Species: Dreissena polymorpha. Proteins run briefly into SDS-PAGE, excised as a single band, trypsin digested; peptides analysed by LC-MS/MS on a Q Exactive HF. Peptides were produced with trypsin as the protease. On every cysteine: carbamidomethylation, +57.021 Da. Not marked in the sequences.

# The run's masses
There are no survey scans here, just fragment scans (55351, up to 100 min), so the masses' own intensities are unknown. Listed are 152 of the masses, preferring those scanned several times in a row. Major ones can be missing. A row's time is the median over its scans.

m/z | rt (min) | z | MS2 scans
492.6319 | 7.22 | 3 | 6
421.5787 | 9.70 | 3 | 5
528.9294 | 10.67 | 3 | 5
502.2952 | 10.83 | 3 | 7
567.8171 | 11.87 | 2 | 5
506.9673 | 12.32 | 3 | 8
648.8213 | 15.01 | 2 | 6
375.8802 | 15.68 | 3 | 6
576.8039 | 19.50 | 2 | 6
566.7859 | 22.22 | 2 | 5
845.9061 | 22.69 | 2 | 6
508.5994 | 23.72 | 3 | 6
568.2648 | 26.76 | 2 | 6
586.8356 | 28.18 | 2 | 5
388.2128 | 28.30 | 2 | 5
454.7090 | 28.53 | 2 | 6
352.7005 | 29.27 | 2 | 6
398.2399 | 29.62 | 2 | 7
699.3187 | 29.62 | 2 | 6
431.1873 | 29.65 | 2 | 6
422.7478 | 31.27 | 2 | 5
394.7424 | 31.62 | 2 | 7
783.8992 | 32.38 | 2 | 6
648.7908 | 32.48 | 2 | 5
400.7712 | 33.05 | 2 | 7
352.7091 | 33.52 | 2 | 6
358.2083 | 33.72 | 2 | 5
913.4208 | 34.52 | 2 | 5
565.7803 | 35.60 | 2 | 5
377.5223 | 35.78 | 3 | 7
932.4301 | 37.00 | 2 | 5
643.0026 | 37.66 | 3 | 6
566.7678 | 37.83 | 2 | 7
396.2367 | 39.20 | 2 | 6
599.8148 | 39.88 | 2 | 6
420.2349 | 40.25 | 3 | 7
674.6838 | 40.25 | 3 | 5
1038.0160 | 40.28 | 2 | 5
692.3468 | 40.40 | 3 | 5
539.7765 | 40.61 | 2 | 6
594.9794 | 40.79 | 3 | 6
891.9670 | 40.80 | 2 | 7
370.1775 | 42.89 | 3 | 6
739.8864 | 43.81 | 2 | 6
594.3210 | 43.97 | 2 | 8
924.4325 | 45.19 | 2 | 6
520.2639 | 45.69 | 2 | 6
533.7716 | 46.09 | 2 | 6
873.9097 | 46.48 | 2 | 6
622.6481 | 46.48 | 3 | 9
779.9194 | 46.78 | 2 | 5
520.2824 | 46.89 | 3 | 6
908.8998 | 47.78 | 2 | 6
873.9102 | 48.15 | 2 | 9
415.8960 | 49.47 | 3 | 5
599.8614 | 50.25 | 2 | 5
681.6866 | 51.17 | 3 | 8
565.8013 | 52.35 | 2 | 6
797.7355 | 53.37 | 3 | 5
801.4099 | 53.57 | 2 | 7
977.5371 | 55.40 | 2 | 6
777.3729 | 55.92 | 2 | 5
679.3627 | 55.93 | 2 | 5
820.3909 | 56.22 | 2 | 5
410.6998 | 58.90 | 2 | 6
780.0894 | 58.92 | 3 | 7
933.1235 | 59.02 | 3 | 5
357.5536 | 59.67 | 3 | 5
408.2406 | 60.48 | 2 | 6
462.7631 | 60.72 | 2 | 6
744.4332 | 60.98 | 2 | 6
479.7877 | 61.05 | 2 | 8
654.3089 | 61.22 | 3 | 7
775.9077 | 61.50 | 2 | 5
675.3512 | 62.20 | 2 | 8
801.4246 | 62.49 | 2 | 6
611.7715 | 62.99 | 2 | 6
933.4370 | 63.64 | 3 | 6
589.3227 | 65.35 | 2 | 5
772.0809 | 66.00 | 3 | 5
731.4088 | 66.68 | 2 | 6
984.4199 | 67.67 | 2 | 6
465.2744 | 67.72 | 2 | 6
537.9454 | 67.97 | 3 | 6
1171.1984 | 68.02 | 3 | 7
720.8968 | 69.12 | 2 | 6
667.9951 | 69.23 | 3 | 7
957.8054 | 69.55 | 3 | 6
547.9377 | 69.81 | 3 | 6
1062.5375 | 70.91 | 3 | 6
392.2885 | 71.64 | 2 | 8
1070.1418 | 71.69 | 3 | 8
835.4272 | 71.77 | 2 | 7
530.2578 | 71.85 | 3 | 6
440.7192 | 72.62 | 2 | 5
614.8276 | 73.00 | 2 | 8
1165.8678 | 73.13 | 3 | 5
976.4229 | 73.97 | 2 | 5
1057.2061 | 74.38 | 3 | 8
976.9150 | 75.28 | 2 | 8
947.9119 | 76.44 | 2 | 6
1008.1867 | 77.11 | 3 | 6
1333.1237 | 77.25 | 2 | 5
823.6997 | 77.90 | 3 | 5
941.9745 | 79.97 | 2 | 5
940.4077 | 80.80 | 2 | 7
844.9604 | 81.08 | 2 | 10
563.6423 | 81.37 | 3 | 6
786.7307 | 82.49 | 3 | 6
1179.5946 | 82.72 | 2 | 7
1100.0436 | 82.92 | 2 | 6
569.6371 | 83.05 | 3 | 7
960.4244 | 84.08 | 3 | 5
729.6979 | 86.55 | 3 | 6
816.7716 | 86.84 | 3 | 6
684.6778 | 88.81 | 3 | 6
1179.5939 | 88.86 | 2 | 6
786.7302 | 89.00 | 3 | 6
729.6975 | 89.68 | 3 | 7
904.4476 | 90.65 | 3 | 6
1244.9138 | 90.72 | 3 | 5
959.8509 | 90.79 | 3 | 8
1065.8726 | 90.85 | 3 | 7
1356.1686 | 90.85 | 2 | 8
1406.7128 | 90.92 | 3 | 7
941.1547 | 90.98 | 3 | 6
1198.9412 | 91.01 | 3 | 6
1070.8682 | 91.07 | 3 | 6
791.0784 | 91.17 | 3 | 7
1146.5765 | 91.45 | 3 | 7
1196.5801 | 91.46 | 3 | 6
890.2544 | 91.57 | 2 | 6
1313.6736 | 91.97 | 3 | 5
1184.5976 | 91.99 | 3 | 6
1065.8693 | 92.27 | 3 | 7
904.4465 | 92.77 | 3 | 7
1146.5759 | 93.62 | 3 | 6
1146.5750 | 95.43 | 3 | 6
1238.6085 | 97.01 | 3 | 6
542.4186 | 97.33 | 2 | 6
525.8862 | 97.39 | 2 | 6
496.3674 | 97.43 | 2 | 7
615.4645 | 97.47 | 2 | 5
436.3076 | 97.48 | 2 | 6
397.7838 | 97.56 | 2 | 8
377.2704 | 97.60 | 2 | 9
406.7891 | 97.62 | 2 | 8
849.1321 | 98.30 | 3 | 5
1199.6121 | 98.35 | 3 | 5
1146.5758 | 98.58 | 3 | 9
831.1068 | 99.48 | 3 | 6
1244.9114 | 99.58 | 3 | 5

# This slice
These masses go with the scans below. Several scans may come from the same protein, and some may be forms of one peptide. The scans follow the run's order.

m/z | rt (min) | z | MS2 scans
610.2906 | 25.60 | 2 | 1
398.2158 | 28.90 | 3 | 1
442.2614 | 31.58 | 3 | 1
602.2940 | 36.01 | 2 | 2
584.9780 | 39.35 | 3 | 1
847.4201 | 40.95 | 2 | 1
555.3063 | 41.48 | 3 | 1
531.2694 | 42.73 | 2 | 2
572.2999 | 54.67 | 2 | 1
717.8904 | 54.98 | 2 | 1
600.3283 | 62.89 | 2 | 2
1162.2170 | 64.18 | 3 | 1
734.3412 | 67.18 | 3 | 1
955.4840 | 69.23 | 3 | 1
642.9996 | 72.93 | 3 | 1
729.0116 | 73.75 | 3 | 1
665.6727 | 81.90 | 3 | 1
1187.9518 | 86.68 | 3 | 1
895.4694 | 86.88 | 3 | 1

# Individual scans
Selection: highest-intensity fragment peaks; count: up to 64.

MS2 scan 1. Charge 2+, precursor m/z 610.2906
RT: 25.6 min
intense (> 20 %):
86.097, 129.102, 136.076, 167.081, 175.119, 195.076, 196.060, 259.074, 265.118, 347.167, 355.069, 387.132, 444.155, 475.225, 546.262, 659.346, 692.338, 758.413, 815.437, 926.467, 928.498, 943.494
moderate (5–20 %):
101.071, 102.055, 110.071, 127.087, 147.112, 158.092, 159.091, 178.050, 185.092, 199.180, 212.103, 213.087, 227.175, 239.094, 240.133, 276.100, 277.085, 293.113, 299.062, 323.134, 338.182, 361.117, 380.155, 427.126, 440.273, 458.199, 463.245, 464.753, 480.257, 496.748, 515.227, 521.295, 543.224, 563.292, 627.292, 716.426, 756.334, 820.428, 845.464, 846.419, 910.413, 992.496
Peak labels:
ion	m/z
y6	659.346
y5	546.262
y8	815.437
y1	175.119
b4-H2O	444.155
b2-H2O	259.074
y9	943.494
imm L/I	86.097
b3-H2O	387.132
y4	475.225
y9-NH3	926.467
y7	758.413
imm Q	101.071
b2	277.085
b2-CH4SO	213.087
int. M(+15.99)Q	276.100
a1	102.055
y1-NH3	158.092
y4-NH3	458.199
y9-H2O++	463.245
b5-H2O	543.224
Assignment: EM(+15.99)QGVLAEGNR [secure, 99%]
Source protein: Uncharacterized protein (DPMN_187128, A0A9D4DMR7)

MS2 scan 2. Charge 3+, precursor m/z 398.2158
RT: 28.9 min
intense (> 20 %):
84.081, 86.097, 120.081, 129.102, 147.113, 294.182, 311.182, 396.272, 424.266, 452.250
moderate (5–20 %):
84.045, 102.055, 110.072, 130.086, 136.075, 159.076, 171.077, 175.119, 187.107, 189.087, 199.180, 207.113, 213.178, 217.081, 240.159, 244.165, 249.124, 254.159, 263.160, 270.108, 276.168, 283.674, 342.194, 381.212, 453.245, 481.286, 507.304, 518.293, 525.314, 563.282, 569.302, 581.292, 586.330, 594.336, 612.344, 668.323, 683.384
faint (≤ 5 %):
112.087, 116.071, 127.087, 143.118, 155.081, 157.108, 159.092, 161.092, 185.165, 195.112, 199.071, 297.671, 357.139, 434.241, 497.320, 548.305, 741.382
Peak labels:
ion	m/z
imm L/I	86.097
imm F	120.081
y1-H2O	129.102
b3	311.182
a4	396.272
b4	424.266
imm K-NH3	84.081
y1	147.113
y4	452.250
y2	294.182
y1-NH3	130.086
y3	381.212
imm E	102.055
y6	668.323
b5-H2O	507.304
imm E-H2O	84.045
b2	254.159
y5	581.292
int. TS	189.087
b6-H2O	594.336
int. TS-H2O	171.077
int. SE	217.081
b5	525.314
y5-H2O	563.282
y2-H2O	276.168
b6	612.344
int. AS	159.076
b5++	263.160
a5	497.320
int. TS-CO	161.092
int. PG	155.081
b6-H2O++	297.671
int. PG-CO	127.087
y4-H2O	434.241
b7	741.382
imm R-NH3	112.087
int. SE-H2O	199.071
Assignment: RPGLTSEASFK [secure, 99%]
Source protein: Glucose-6-phosphate isomerase (DPMN_173383, A0A9D4E2K9)

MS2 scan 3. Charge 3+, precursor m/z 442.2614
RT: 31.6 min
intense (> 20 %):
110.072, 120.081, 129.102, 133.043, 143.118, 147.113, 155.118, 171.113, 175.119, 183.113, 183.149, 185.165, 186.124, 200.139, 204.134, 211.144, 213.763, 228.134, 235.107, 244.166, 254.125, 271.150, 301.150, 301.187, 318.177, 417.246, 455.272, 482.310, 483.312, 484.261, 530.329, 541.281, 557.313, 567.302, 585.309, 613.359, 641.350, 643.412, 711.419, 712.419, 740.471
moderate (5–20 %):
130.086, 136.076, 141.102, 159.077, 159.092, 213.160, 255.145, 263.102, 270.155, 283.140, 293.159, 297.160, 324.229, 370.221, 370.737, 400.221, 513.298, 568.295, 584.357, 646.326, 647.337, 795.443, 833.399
Peak labels:
ion	m/z
y5	530.329
y1-H2O	129.102
y3	318.177
b5	585.309
b4	484.261
y2	204.134
y4	417.246
a5	557.313
y1	147.113
b5-H2O	567.302
y6	643.412
y3-NH3	301.150
y2-H2O	186.124
y7	740.471
b2	271.150
b2-NH3	254.125
int. PIL	324.229
y1-NH3	130.086
y5-NH3	513.298
b3	370.221
y7++	370.737
b7	795.443
b5++	293.159
y4-NH3	400.221
Assignment: NRVNTPILVNGK [secure, 99%]
Source protein: Glucose-6-phosphate isomerase (DPMN_173383, A0A9D4E2K9)

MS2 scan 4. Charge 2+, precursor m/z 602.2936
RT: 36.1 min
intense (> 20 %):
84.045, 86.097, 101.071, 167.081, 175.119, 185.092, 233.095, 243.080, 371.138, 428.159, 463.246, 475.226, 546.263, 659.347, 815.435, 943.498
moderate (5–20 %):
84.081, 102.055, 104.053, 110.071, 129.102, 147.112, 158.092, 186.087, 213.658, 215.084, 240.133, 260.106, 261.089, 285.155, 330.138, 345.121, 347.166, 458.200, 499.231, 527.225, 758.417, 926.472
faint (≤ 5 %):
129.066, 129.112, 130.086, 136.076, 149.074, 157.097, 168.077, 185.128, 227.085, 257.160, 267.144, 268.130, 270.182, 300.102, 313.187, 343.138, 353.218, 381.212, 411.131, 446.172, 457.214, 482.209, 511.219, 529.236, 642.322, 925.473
Against scan 1, the neutral mass is about 15.99 Da lighter. Shared peaks include that scan's y1, y4, y5, y6, y7, y8 and y9. Moved by the same mass: scan 1's b2 to 261.089.
Peak labels:
ion	m/z
y6	659.347
y8	815.435
y5	546.263
y1	175.119
imm Q	101.071
b4-H2O	428.159
b3-H2O	371.138
a2	233.095
y9	943.498
imm E-H2O	84.045
imm L/I	86.097
y4	475.226
y9-H2O++	463.246
b2-H2O	243.080
int. GV-CO	129.102
y7	758.417
y9-NH3	926.472
int. QG	186.087
b5-H2O	527.225
int. QGV	285.155
y4-NH3	458.200
a1	102.055
imm M	104.053
int. MQ	260.106
y1-NH3	158.092
b2	261.089
y6-NH3	642.322
y4-H2O	457.214
b4	446.172
y5-NH3	529.236
imm R	129.112
int. GVL	270.182
int. GV	157.097
int. LA	185.128
Assignment: EMQGVLAEGNR [secure, 99%]
Source protein: Uncharacterized protein (DPMN_187128, A0A9D4DMR7)

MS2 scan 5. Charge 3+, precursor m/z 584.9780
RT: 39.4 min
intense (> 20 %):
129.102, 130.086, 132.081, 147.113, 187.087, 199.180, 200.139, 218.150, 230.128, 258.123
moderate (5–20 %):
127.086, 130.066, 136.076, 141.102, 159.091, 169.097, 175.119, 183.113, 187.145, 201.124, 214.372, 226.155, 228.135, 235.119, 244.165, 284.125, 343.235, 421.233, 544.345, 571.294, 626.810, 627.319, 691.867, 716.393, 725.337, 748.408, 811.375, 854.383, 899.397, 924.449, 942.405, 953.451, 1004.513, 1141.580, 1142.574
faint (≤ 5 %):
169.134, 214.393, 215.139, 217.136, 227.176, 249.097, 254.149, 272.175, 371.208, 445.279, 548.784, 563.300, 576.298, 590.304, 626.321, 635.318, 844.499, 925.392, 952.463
Peak labels:
ion	m/z
y1-H2O	129.102
b2	258.123
a2	230.128
y1	147.113
y2-H2O	200.139
y1-NH3	130.086
y2	218.150
y10	1004.513
y12-NH3++	626.810
y14++	748.408
imm W	159.091
y11++	571.294
y13++	691.867
y6	544.345
y8	716.393
int. VGA	228.135
y2-NH3	201.124
y11	1141.580
y5	445.279
y9	844.499
b3	371.208
y12-H2O++	626.321
y12++	635.318
Assignment: AWLLQHCKGDVGAVAK [secure, 99%]
Source protein: Glucose-6-phosphate isomerase (DPMN_173383, A0A9D4E2K9)

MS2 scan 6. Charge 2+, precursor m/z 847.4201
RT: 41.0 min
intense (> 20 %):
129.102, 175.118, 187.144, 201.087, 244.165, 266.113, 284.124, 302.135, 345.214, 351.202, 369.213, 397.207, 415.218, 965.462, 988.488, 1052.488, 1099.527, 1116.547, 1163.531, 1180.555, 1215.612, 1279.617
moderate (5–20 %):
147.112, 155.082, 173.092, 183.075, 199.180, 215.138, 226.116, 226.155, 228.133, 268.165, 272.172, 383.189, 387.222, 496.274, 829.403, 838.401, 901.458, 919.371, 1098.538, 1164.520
Peak labels: none made
Assignment: none found

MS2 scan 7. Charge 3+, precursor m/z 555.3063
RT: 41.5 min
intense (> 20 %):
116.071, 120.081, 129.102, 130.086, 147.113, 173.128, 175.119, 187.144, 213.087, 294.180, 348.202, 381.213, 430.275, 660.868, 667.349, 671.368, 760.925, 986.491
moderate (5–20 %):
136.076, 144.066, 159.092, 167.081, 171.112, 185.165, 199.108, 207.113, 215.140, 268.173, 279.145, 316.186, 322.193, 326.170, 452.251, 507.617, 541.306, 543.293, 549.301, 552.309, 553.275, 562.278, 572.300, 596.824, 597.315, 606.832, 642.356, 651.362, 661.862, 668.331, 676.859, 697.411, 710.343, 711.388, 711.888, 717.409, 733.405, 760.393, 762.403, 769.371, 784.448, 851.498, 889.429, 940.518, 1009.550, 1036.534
Compared with scan 2, this peptide measures about 471.27 Da heavier. Shared peaks include scan 2's y1, y2, y3, y4 and y6.
Peak labels:
ion	m/z
y1-H2O	129.102
imm F	120.081
y12++	660.868
y1	147.113
y1-NH3	130.086
y2	294.180
y14++	760.925
int. LT-CO	187.144
b2-H2O	213.087
a1	116.071
y3	381.213
y13++	717.409
b1	144.066
y6	668.331
y10	1036.534
p-H2O+++	549.301
y4	452.251
y14+++	507.617
b11++	606.832
int. GL	171.112
b3-H2O	326.170
y11++	596.824
b13-H2O++	676.859
int. LT	215.140
a3	316.186
y7	769.371
b12++	642.356
Assignment: (+42.01)-TSIKRPGLTSEASFK [secure, 99%]
Source protein: Glucose-6-phosphate isomerase (DPMN_173383, A0A9D4E2K9)

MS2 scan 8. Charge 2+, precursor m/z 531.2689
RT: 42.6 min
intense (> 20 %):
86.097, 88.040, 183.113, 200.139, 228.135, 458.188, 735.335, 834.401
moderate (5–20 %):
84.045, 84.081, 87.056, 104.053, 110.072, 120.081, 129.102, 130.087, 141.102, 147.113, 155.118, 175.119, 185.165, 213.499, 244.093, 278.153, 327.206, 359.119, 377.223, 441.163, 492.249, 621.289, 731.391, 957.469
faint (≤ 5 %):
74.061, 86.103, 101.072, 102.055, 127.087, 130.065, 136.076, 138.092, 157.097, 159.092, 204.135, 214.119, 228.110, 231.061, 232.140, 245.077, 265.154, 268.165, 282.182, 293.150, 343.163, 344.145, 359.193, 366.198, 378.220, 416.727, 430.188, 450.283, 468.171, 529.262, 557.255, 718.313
Peak labels:
ion	m/z
a2	200.139
imm L/I	86.097
y7	834.401
y6	735.335
b2	228.135
imm D	88.040
int. VNED	458.188
y1-H2O	129.102
int. NED	359.119
y2	278.153
imm K-NH3	84.081
y1	147.113
y3	377.223
y1-NH3	130.087
int. NE	244.093
b3	327.206
y4	492.249
y5	621.289
imm M	104.053
imm E-H2O	84.045
a1	87.056
int. VN	214.119
int. VNE	343.163
y6-NH3	718.313
imm E	102.055
int. EDV	344.145
int. ED	245.077
Assignment: NLVNEDVMK [secure, 99%]
Source protein: Glucose-6-phosphate isomerase (DPMN_173383, A0A9D4E2K9)

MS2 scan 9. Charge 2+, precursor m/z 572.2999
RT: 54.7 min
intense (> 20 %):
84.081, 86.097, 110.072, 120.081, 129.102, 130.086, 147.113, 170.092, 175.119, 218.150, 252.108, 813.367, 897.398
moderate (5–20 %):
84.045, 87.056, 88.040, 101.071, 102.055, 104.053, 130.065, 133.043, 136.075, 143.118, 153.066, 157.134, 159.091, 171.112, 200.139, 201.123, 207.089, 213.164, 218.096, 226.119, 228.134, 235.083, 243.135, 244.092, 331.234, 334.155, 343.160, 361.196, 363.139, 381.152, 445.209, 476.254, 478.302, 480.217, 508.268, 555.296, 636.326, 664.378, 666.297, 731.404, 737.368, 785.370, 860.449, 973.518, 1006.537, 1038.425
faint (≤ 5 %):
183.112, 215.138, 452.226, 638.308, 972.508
Peak labels:
ion	m/z
imm H	110.072
imm L/I	86.097
y1-H2O	129.102
imm F	120.081
y1	147.113
imm K-NH3	84.081
y2	218.150
y1-NH3	130.086
b6	813.367
b2	252.108
b5	666.297
b4	480.217
imm W	159.091
y2-H2O	200.139
y3	331.234
int. NEV	343.160
b3	381.152
y8	1006.537
imm E-H2O	84.045
b2-NH3	235.083
int. WF	334.155
a6	785.370
imm N	87.056
int. NE	244.092
b3-H2O	363.139
imm E	102.055
y4	478.302
y2-NH3	201.123
y5	664.378
a4	452.226
a5	638.308
Assignment: HNEVWFLAK [secure, 99%]
Source protein: Heme-binding protein 2 (DPMN_129948, A0A9D4H5Q2)

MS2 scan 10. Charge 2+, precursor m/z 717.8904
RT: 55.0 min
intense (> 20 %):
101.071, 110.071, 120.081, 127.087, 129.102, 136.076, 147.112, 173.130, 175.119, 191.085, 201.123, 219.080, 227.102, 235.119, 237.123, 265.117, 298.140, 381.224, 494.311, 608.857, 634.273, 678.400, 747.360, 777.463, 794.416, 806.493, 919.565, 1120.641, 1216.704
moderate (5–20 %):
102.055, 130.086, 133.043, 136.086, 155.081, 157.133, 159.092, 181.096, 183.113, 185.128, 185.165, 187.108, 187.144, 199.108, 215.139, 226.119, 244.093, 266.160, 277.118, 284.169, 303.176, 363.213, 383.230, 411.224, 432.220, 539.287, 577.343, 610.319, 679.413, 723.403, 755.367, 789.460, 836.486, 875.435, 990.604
Peak labels:
ion	m/z
y1-H2O	129.102
a2	191.085
y3	381.224
imm H	110.071
y11	1216.704
int. APE	298.140
b2	219.080
y11++	608.857
y1	147.112
imm Q	101.071
y4	494.311
y8	919.565
y7	806.493
y1-NH3	130.086
y9	990.604
int. PEAI	411.224
y2	284.169
y7-NH3	789.460
imm E	102.055
y3-H2O	363.213
b2-CH4SO	155.081
int. PEAIQA	610.319
y2-H2O	266.160
Assignment: M(+15.99)APEAIQAILPHK [secure, 99%]
Source protein: Glucose-6-phosphate isomerase (DPMN_173383, A0A9D4E2K9)

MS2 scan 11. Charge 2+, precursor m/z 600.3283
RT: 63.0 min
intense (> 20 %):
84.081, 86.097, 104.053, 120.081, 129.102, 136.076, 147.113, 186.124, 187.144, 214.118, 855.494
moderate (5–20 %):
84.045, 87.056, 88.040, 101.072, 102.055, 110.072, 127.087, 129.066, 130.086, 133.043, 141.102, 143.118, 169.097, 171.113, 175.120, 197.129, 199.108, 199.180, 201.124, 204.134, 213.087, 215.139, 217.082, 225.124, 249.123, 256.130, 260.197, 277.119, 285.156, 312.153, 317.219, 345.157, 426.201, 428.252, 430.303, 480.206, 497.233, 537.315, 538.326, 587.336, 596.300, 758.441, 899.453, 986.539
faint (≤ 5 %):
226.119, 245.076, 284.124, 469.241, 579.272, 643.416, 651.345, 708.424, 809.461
Peak labels:
ion	m/z
imm L/I	86.097
a2	186.124
b2	214.118
y1-H2O	129.102
imm K-NH3	84.081
y8	855.494
y1	147.113
imm M	104.053
int. PDVNA	497.233
y1-NH3	130.086
b3	345.157
int. PDV	312.153
y9	986.539
y8++	428.252
int. AV-CO	143.118
int. VNA	285.156
int. AV	171.113
y2	260.197
a1	87.056
imm D	88.040
int. PD	213.087
y7	758.441
y4	430.303
int. PDVN	426.201
y6	643.416
Assignment: NVMPDVNAVLK [secure, 99%]
Source protein: Glucose-6-phosphate isomerase (DPMN_173383, A0A9D4E2K9)

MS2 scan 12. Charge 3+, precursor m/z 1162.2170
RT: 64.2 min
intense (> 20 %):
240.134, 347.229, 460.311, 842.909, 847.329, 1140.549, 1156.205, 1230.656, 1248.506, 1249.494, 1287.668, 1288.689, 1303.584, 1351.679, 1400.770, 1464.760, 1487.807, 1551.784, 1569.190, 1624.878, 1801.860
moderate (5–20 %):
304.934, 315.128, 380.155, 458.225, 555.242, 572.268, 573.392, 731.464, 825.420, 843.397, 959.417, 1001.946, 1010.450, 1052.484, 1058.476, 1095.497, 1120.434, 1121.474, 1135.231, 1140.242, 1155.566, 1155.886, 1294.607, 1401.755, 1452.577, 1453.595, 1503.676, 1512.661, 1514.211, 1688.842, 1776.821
Peak labels: none made
Assignment: unidentified

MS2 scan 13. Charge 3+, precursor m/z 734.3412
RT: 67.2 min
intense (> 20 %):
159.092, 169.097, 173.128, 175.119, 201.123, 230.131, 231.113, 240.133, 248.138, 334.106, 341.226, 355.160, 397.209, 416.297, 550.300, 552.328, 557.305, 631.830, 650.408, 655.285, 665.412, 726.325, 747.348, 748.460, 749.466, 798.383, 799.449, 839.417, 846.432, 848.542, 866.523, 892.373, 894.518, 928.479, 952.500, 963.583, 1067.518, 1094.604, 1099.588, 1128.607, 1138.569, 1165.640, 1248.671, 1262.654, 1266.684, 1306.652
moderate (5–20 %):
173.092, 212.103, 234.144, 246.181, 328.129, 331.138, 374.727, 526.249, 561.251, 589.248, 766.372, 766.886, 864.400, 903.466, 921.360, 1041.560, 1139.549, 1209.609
Peak labels:
ion	m/z
y9	1099.588
imm W	159.092
y10++	631.830
a2	248.138
y9++	550.300
int. AM(+15.99)D	334.106
y10	1262.654
y13++	798.383
int. SGW	331.138
y2	246.181
y7	903.466
b5-NH3	589.248
b8-H2O	921.360
Assignment: QFSGWAM(+15.99)DYPVWRDEAVK [probable, 90%]
Source protein: Heme-binding protein 2 (DPMN_129948, A0A9D4H5Q2)
Further peaks fit a co-eluting peptide: TVTAMDVVYALKR [z=2] - y1 175.119, b2 201.123, y3 416.297, y6 749.466, y7 848.542, y9 1094.604, y10 1165.640, y11 1266.684

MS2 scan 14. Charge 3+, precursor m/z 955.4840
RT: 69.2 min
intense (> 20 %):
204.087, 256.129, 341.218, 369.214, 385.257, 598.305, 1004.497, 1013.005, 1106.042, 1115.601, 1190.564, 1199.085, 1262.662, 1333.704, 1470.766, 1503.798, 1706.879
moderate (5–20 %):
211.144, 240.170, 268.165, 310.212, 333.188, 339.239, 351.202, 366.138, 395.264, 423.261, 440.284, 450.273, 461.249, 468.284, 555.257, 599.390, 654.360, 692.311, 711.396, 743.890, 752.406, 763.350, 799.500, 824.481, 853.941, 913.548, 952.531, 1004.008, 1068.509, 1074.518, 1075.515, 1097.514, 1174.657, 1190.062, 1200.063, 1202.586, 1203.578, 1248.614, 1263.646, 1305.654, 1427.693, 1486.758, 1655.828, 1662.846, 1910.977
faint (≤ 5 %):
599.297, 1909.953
Peak labels:
ion	m/z
y18++	1013.005
a4	341.218
y21++	1199.085
y5	598.305
y20++	1106.042
y11	1333.704
b4	369.214
y18-NH3++	1004.497
y10	1262.662
y12	1470.766
b3	256.129
y9	1115.601
y21-NH3++	1190.564
int. PI	211.144
b5	468.284
b7	711.396
b22++	1202.586
y22++	1248.614
y8	952.531
y4	461.249
y20-NH3++	1097.514
y18-H2O++	1004.008
b4-H2O	351.202
b5-H2O	450.273
y7	824.481
y3	333.188
b20-H2O++	1068.509
int. PIV	310.212
y14	1655.828
int. GPI	268.165
b6	654.360
int. PGTNGQ	555.257
y21-H2O++	1190.062
y17-H2O	1909.953
Assignment: TGPIVWGEPGTNGQHAFYQLIHQGTR [secure, 99%]
Source protein: Glucose-6-phosphate isomerase (DPMN_173383, A0A9D4E2K9)

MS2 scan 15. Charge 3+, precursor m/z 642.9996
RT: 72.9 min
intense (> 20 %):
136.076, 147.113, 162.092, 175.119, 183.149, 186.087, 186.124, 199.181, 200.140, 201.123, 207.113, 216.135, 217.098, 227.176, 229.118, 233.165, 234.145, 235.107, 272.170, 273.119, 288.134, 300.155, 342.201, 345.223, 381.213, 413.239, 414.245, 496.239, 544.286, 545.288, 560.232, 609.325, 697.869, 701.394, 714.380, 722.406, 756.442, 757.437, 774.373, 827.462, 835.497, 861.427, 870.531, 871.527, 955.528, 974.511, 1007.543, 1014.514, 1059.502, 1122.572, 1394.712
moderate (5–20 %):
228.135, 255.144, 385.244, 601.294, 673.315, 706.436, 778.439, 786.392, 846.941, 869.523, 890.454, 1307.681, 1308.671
Peak labels:
ion	m/z
a2	207.113
b2-H2O	217.098
y5	609.325
y3	381.213
y2	234.145
y4	496.239
b2	235.107
y10	1122.572
y1	147.113
y6	722.406
y13	1394.712
y9	1007.543
int. SAN	273.119
y7	835.497
y13++	697.869
b3-H2O	288.134
int. DLL	342.201
y2-H2O	216.135
y17++	890.454
y12	1307.681
y16++	846.941
Assignment: FSANISGKDGDLLLDFSK [secure, 99%]
Source protein: Glucose-6-phosphate isomerase (DPMN_173383, A0A9D4E2K9)

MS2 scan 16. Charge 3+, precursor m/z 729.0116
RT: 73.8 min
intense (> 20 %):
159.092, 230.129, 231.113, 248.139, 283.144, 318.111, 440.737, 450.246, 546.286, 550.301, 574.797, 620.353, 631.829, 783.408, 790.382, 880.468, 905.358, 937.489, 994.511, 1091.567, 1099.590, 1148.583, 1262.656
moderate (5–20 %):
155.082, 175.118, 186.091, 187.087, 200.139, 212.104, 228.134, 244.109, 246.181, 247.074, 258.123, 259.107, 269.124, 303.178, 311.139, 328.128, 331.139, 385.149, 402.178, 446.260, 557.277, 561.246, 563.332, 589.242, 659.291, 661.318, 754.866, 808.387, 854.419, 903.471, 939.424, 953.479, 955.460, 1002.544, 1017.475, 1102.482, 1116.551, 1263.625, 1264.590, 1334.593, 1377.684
Relative to scan 13, the neutral mass is about 15.99 Da lighter. The peaks in common include that scan's y2, y7, y9, y9++, y10 and y10++. Moved by the same mass, divided by the ion's charge: that scan's y13++ to 790.382.
Peak labels:
ion	m/z
imm W	159.092
y9	1099.590
y10++	631.829
a2	248.139
y10	1262.656
y9++	550.301
y13++	790.382
b8-H2O	905.358
int. AMD	318.111
b2-H2O	258.123
int. SGW	331.139
y7	903.471
b4-H2O	402.178
y11	1377.684
b5-NH3	589.242
y2	246.181
y12++	754.866
b6-H2O	659.291
y4	446.260
y8	1002.544
y16++	955.460
b2-NH3	259.107
Assignment: QFSGWAMDYPVWRDEAVK [secure, 99%]
Source protein: Heme-binding protein 2 (DPMN_129948, A0A9D4H5Q2)

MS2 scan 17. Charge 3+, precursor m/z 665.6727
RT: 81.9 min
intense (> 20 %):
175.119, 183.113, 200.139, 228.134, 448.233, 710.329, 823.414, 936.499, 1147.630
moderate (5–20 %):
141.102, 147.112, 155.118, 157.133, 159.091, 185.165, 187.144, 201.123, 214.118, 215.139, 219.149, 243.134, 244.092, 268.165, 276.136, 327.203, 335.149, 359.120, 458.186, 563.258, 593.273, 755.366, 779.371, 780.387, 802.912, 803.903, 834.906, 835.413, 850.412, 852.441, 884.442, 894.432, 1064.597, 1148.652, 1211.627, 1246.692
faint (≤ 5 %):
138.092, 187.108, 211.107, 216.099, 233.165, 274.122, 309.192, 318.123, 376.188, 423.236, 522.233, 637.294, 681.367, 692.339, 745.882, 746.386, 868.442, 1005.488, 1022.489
Compared with scan 8, the neutral mass is about 933.47 Da heavier. Shared peaks include that scan's b2 and b3. Moved by the same mass: scan 8's y2 to 1211.627 (y9 here).
Peak labels:
ion	m/z
a2	200.139
y6	823.414
y5	710.329
b2	228.134
y7	936.499
y3	448.233
y1	175.119
y9-CH4SO	1147.630
y8	1064.597
y4	563.258
b3	327.203
int. NED	359.120
int. NE	244.092
y13-CH4SO++	802.912
int. VNED	458.186
int. M(+15.99)K	276.136
y13++ M+1	835.413
y14-CH4SO++	852.441
y13++	834.906
int. VN	214.118
y14++	884.442
y2	335.149
y10-CH4SO	1246.692
y9	1211.627
y2-NH3	318.123
int. LC	274.122
b2-NH3	211.107
int. NE-CO	216.099
b4-H2O	423.236
b3-H2O	309.192
int. LFD	376.188
Assignment: NLVNEDVM(+15.99)KLLFDLCR [secure, 99%]
Source protein: Glucose-6-phosphate isomerase (DPMN_173383, A0A9D4E2K9)

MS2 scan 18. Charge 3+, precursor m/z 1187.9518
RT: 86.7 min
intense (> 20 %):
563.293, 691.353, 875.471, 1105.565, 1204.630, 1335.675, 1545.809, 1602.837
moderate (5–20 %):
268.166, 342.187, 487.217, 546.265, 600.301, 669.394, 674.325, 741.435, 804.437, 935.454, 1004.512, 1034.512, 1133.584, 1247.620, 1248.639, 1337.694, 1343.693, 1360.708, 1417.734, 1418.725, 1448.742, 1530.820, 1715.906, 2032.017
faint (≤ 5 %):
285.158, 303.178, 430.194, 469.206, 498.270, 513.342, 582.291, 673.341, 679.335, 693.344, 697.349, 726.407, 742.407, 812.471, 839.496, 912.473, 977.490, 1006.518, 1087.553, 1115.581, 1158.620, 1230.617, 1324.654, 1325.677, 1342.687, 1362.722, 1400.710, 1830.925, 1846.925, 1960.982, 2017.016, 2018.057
Peak labels:
ion	m/z
y4	563.293
y9	1105.565
y14	1602.837
y10	1204.630
y13	1545.809
y5	691.353
y7	875.471
y11	1335.675
y6	804.437
y8	1004.512
b11	1133.584
b13	1360.708
b10	1034.512
b12	1247.620
y4-NH3	546.265
int. PLM	342.187
y15	1715.906
y19	2032.017
b14 M+1	1418.725
b15	1530.820
int. LGP	268.166
b14	1417.734
b13-NH3	1343.693
b9	935.454
y12	1448.742
int. NIG	285.158
a10	1006.518
y16	1830.925
b21	2017.016
y9-H2O	1087.553
b14-NH3	1400.710
y26-H2O++	1362.722
b13-H2O	1342.687
b12-NH3	1230.617
y2	303.178
b19	1846.925
b11-H2O	1115.581
Assignment: GFSGETIKDVVNIGIGGSDLGPLMVTEALQPYQR [secure, 99%]
Source protein: Glucose-6-phosphate isomerase (DPMN_173383, A0A9D4E2K9)

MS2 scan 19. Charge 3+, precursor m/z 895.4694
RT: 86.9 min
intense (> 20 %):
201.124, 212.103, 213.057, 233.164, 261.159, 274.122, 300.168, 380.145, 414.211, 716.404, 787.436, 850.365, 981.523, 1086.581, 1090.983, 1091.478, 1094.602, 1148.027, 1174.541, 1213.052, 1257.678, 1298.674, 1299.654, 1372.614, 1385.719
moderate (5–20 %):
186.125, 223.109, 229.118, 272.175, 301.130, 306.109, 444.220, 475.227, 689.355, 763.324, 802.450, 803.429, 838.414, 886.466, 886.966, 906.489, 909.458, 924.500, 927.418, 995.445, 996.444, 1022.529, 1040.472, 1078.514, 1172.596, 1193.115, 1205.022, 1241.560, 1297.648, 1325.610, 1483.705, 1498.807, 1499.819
Peak labels:
ion	m/z
y10	981.523
y12	1257.678
y13	1385.719
b2	300.168
b3	414.211
y11	1094.602
y8	787.436
b11	1299.654
y7	716.404
y20++	1086.581
a2	272.175
y16++ M+1	886.966
y9	924.500
y14 M+1	1499.819
y14	1498.807
y9-H2O	906.489
y16++	886.466
y22++	1193.115
Assignment: IWNVETGLCLLQYLGHAGSVNAIR [secure, 99%]
Source protein: WD repeat-containing protein 37 (DPMN_075573, A0A9D4BLM7)

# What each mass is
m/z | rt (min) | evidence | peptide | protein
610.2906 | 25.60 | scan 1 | EM(+15.99)QGVLAEGNR | Uncharacterized protein (A0A9D4DMR7)
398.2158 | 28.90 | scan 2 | RPGLTSEASFK | Glucose-6-phosphate isomerase (A0A9D4E2K9)
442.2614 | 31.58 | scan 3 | NRVNTPILVNGK | Glucose-6-phosphate isomerase (A0A9D4E2K9)
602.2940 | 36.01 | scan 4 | EMQGVLAEGNR | Uncharacterized protein (A0A9D4DMR7)
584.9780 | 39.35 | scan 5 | AWLLQHCKGDVGAVAK | Glucose-6-phosphate isomerase (A0A9D4E2K9)
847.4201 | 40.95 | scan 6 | unknown | -
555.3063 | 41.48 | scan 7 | (+42.01)-TSIKRPGLTSEASFK | Glucose-6-phosphate isomerase (A0A9D4E2K9)
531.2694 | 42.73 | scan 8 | NLVNEDVMK | Glucose-6-phosphate isomerase (A0A9D4E2K9)
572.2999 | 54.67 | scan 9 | HNEVWFLAK | Heme-binding protein 2 (A0A9D4H5Q2)
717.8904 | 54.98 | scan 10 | M(+15.99)APEAIQAILPHK | Glucose-6-phosphate isomerase (A0A9D4E2K9)
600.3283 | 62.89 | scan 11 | NVMPDVNAVLK | Glucose-6-phosphate isomerase (A0A9D4E2K9)
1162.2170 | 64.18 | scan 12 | unknown | -
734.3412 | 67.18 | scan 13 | QFSGWAM(+15.99)DYPVWRDEAVK | Heme-binding protein 2 (A0A9D4H5Q2)
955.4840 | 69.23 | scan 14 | TGPIVWGEPGTNGQHAFYQLIHQGTR | Glucose-6-phosphate isomerase (A0A9D4E2K9)
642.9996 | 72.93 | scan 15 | FSANISGKDGDLLLDFSK | Glucose-6-phosphate isomerase (A0A9D4E2K9)
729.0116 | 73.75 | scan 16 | QFSGWAMDYPVWRDEAVK | Heme-binding protein 2 (A0A9D4H5Q2)
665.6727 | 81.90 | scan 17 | NLVNEDVM(+15.99)KLLFDLCR | Glucose-6-phosphate isomerase (A0A9D4E2K9)
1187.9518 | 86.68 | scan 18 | GFSGETIKDVVNIGIGGSDLGPLMVTEALQPYQR | Glucose-6-phosphate isomerase (A0A9D4E2K9)
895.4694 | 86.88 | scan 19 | IWNVETGLCLLQYLGHAGSVNAIR | WD repeat-containing protein 37 (A0A9D4BLM7)

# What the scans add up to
- Scans 2, 3, 5, 7, 8, 10, 11, 14, 15, 17 and 18: 11 peptides of Glucose-6-phosphate isomerase (DPMN_173383, A0A9D4E2K9). These scans cover residues 2-16, 45-78, 110-132, 148-181, 231-246, 380-405 and 459-471 of its 559 residues.
- Scans 9, 13 and 16: 2 peptides of Heme-binding protein 2 (DPMN_129948, A0A9D4H5Q2). These scans cover residues 106-123 and 155-163 of its 163 residues.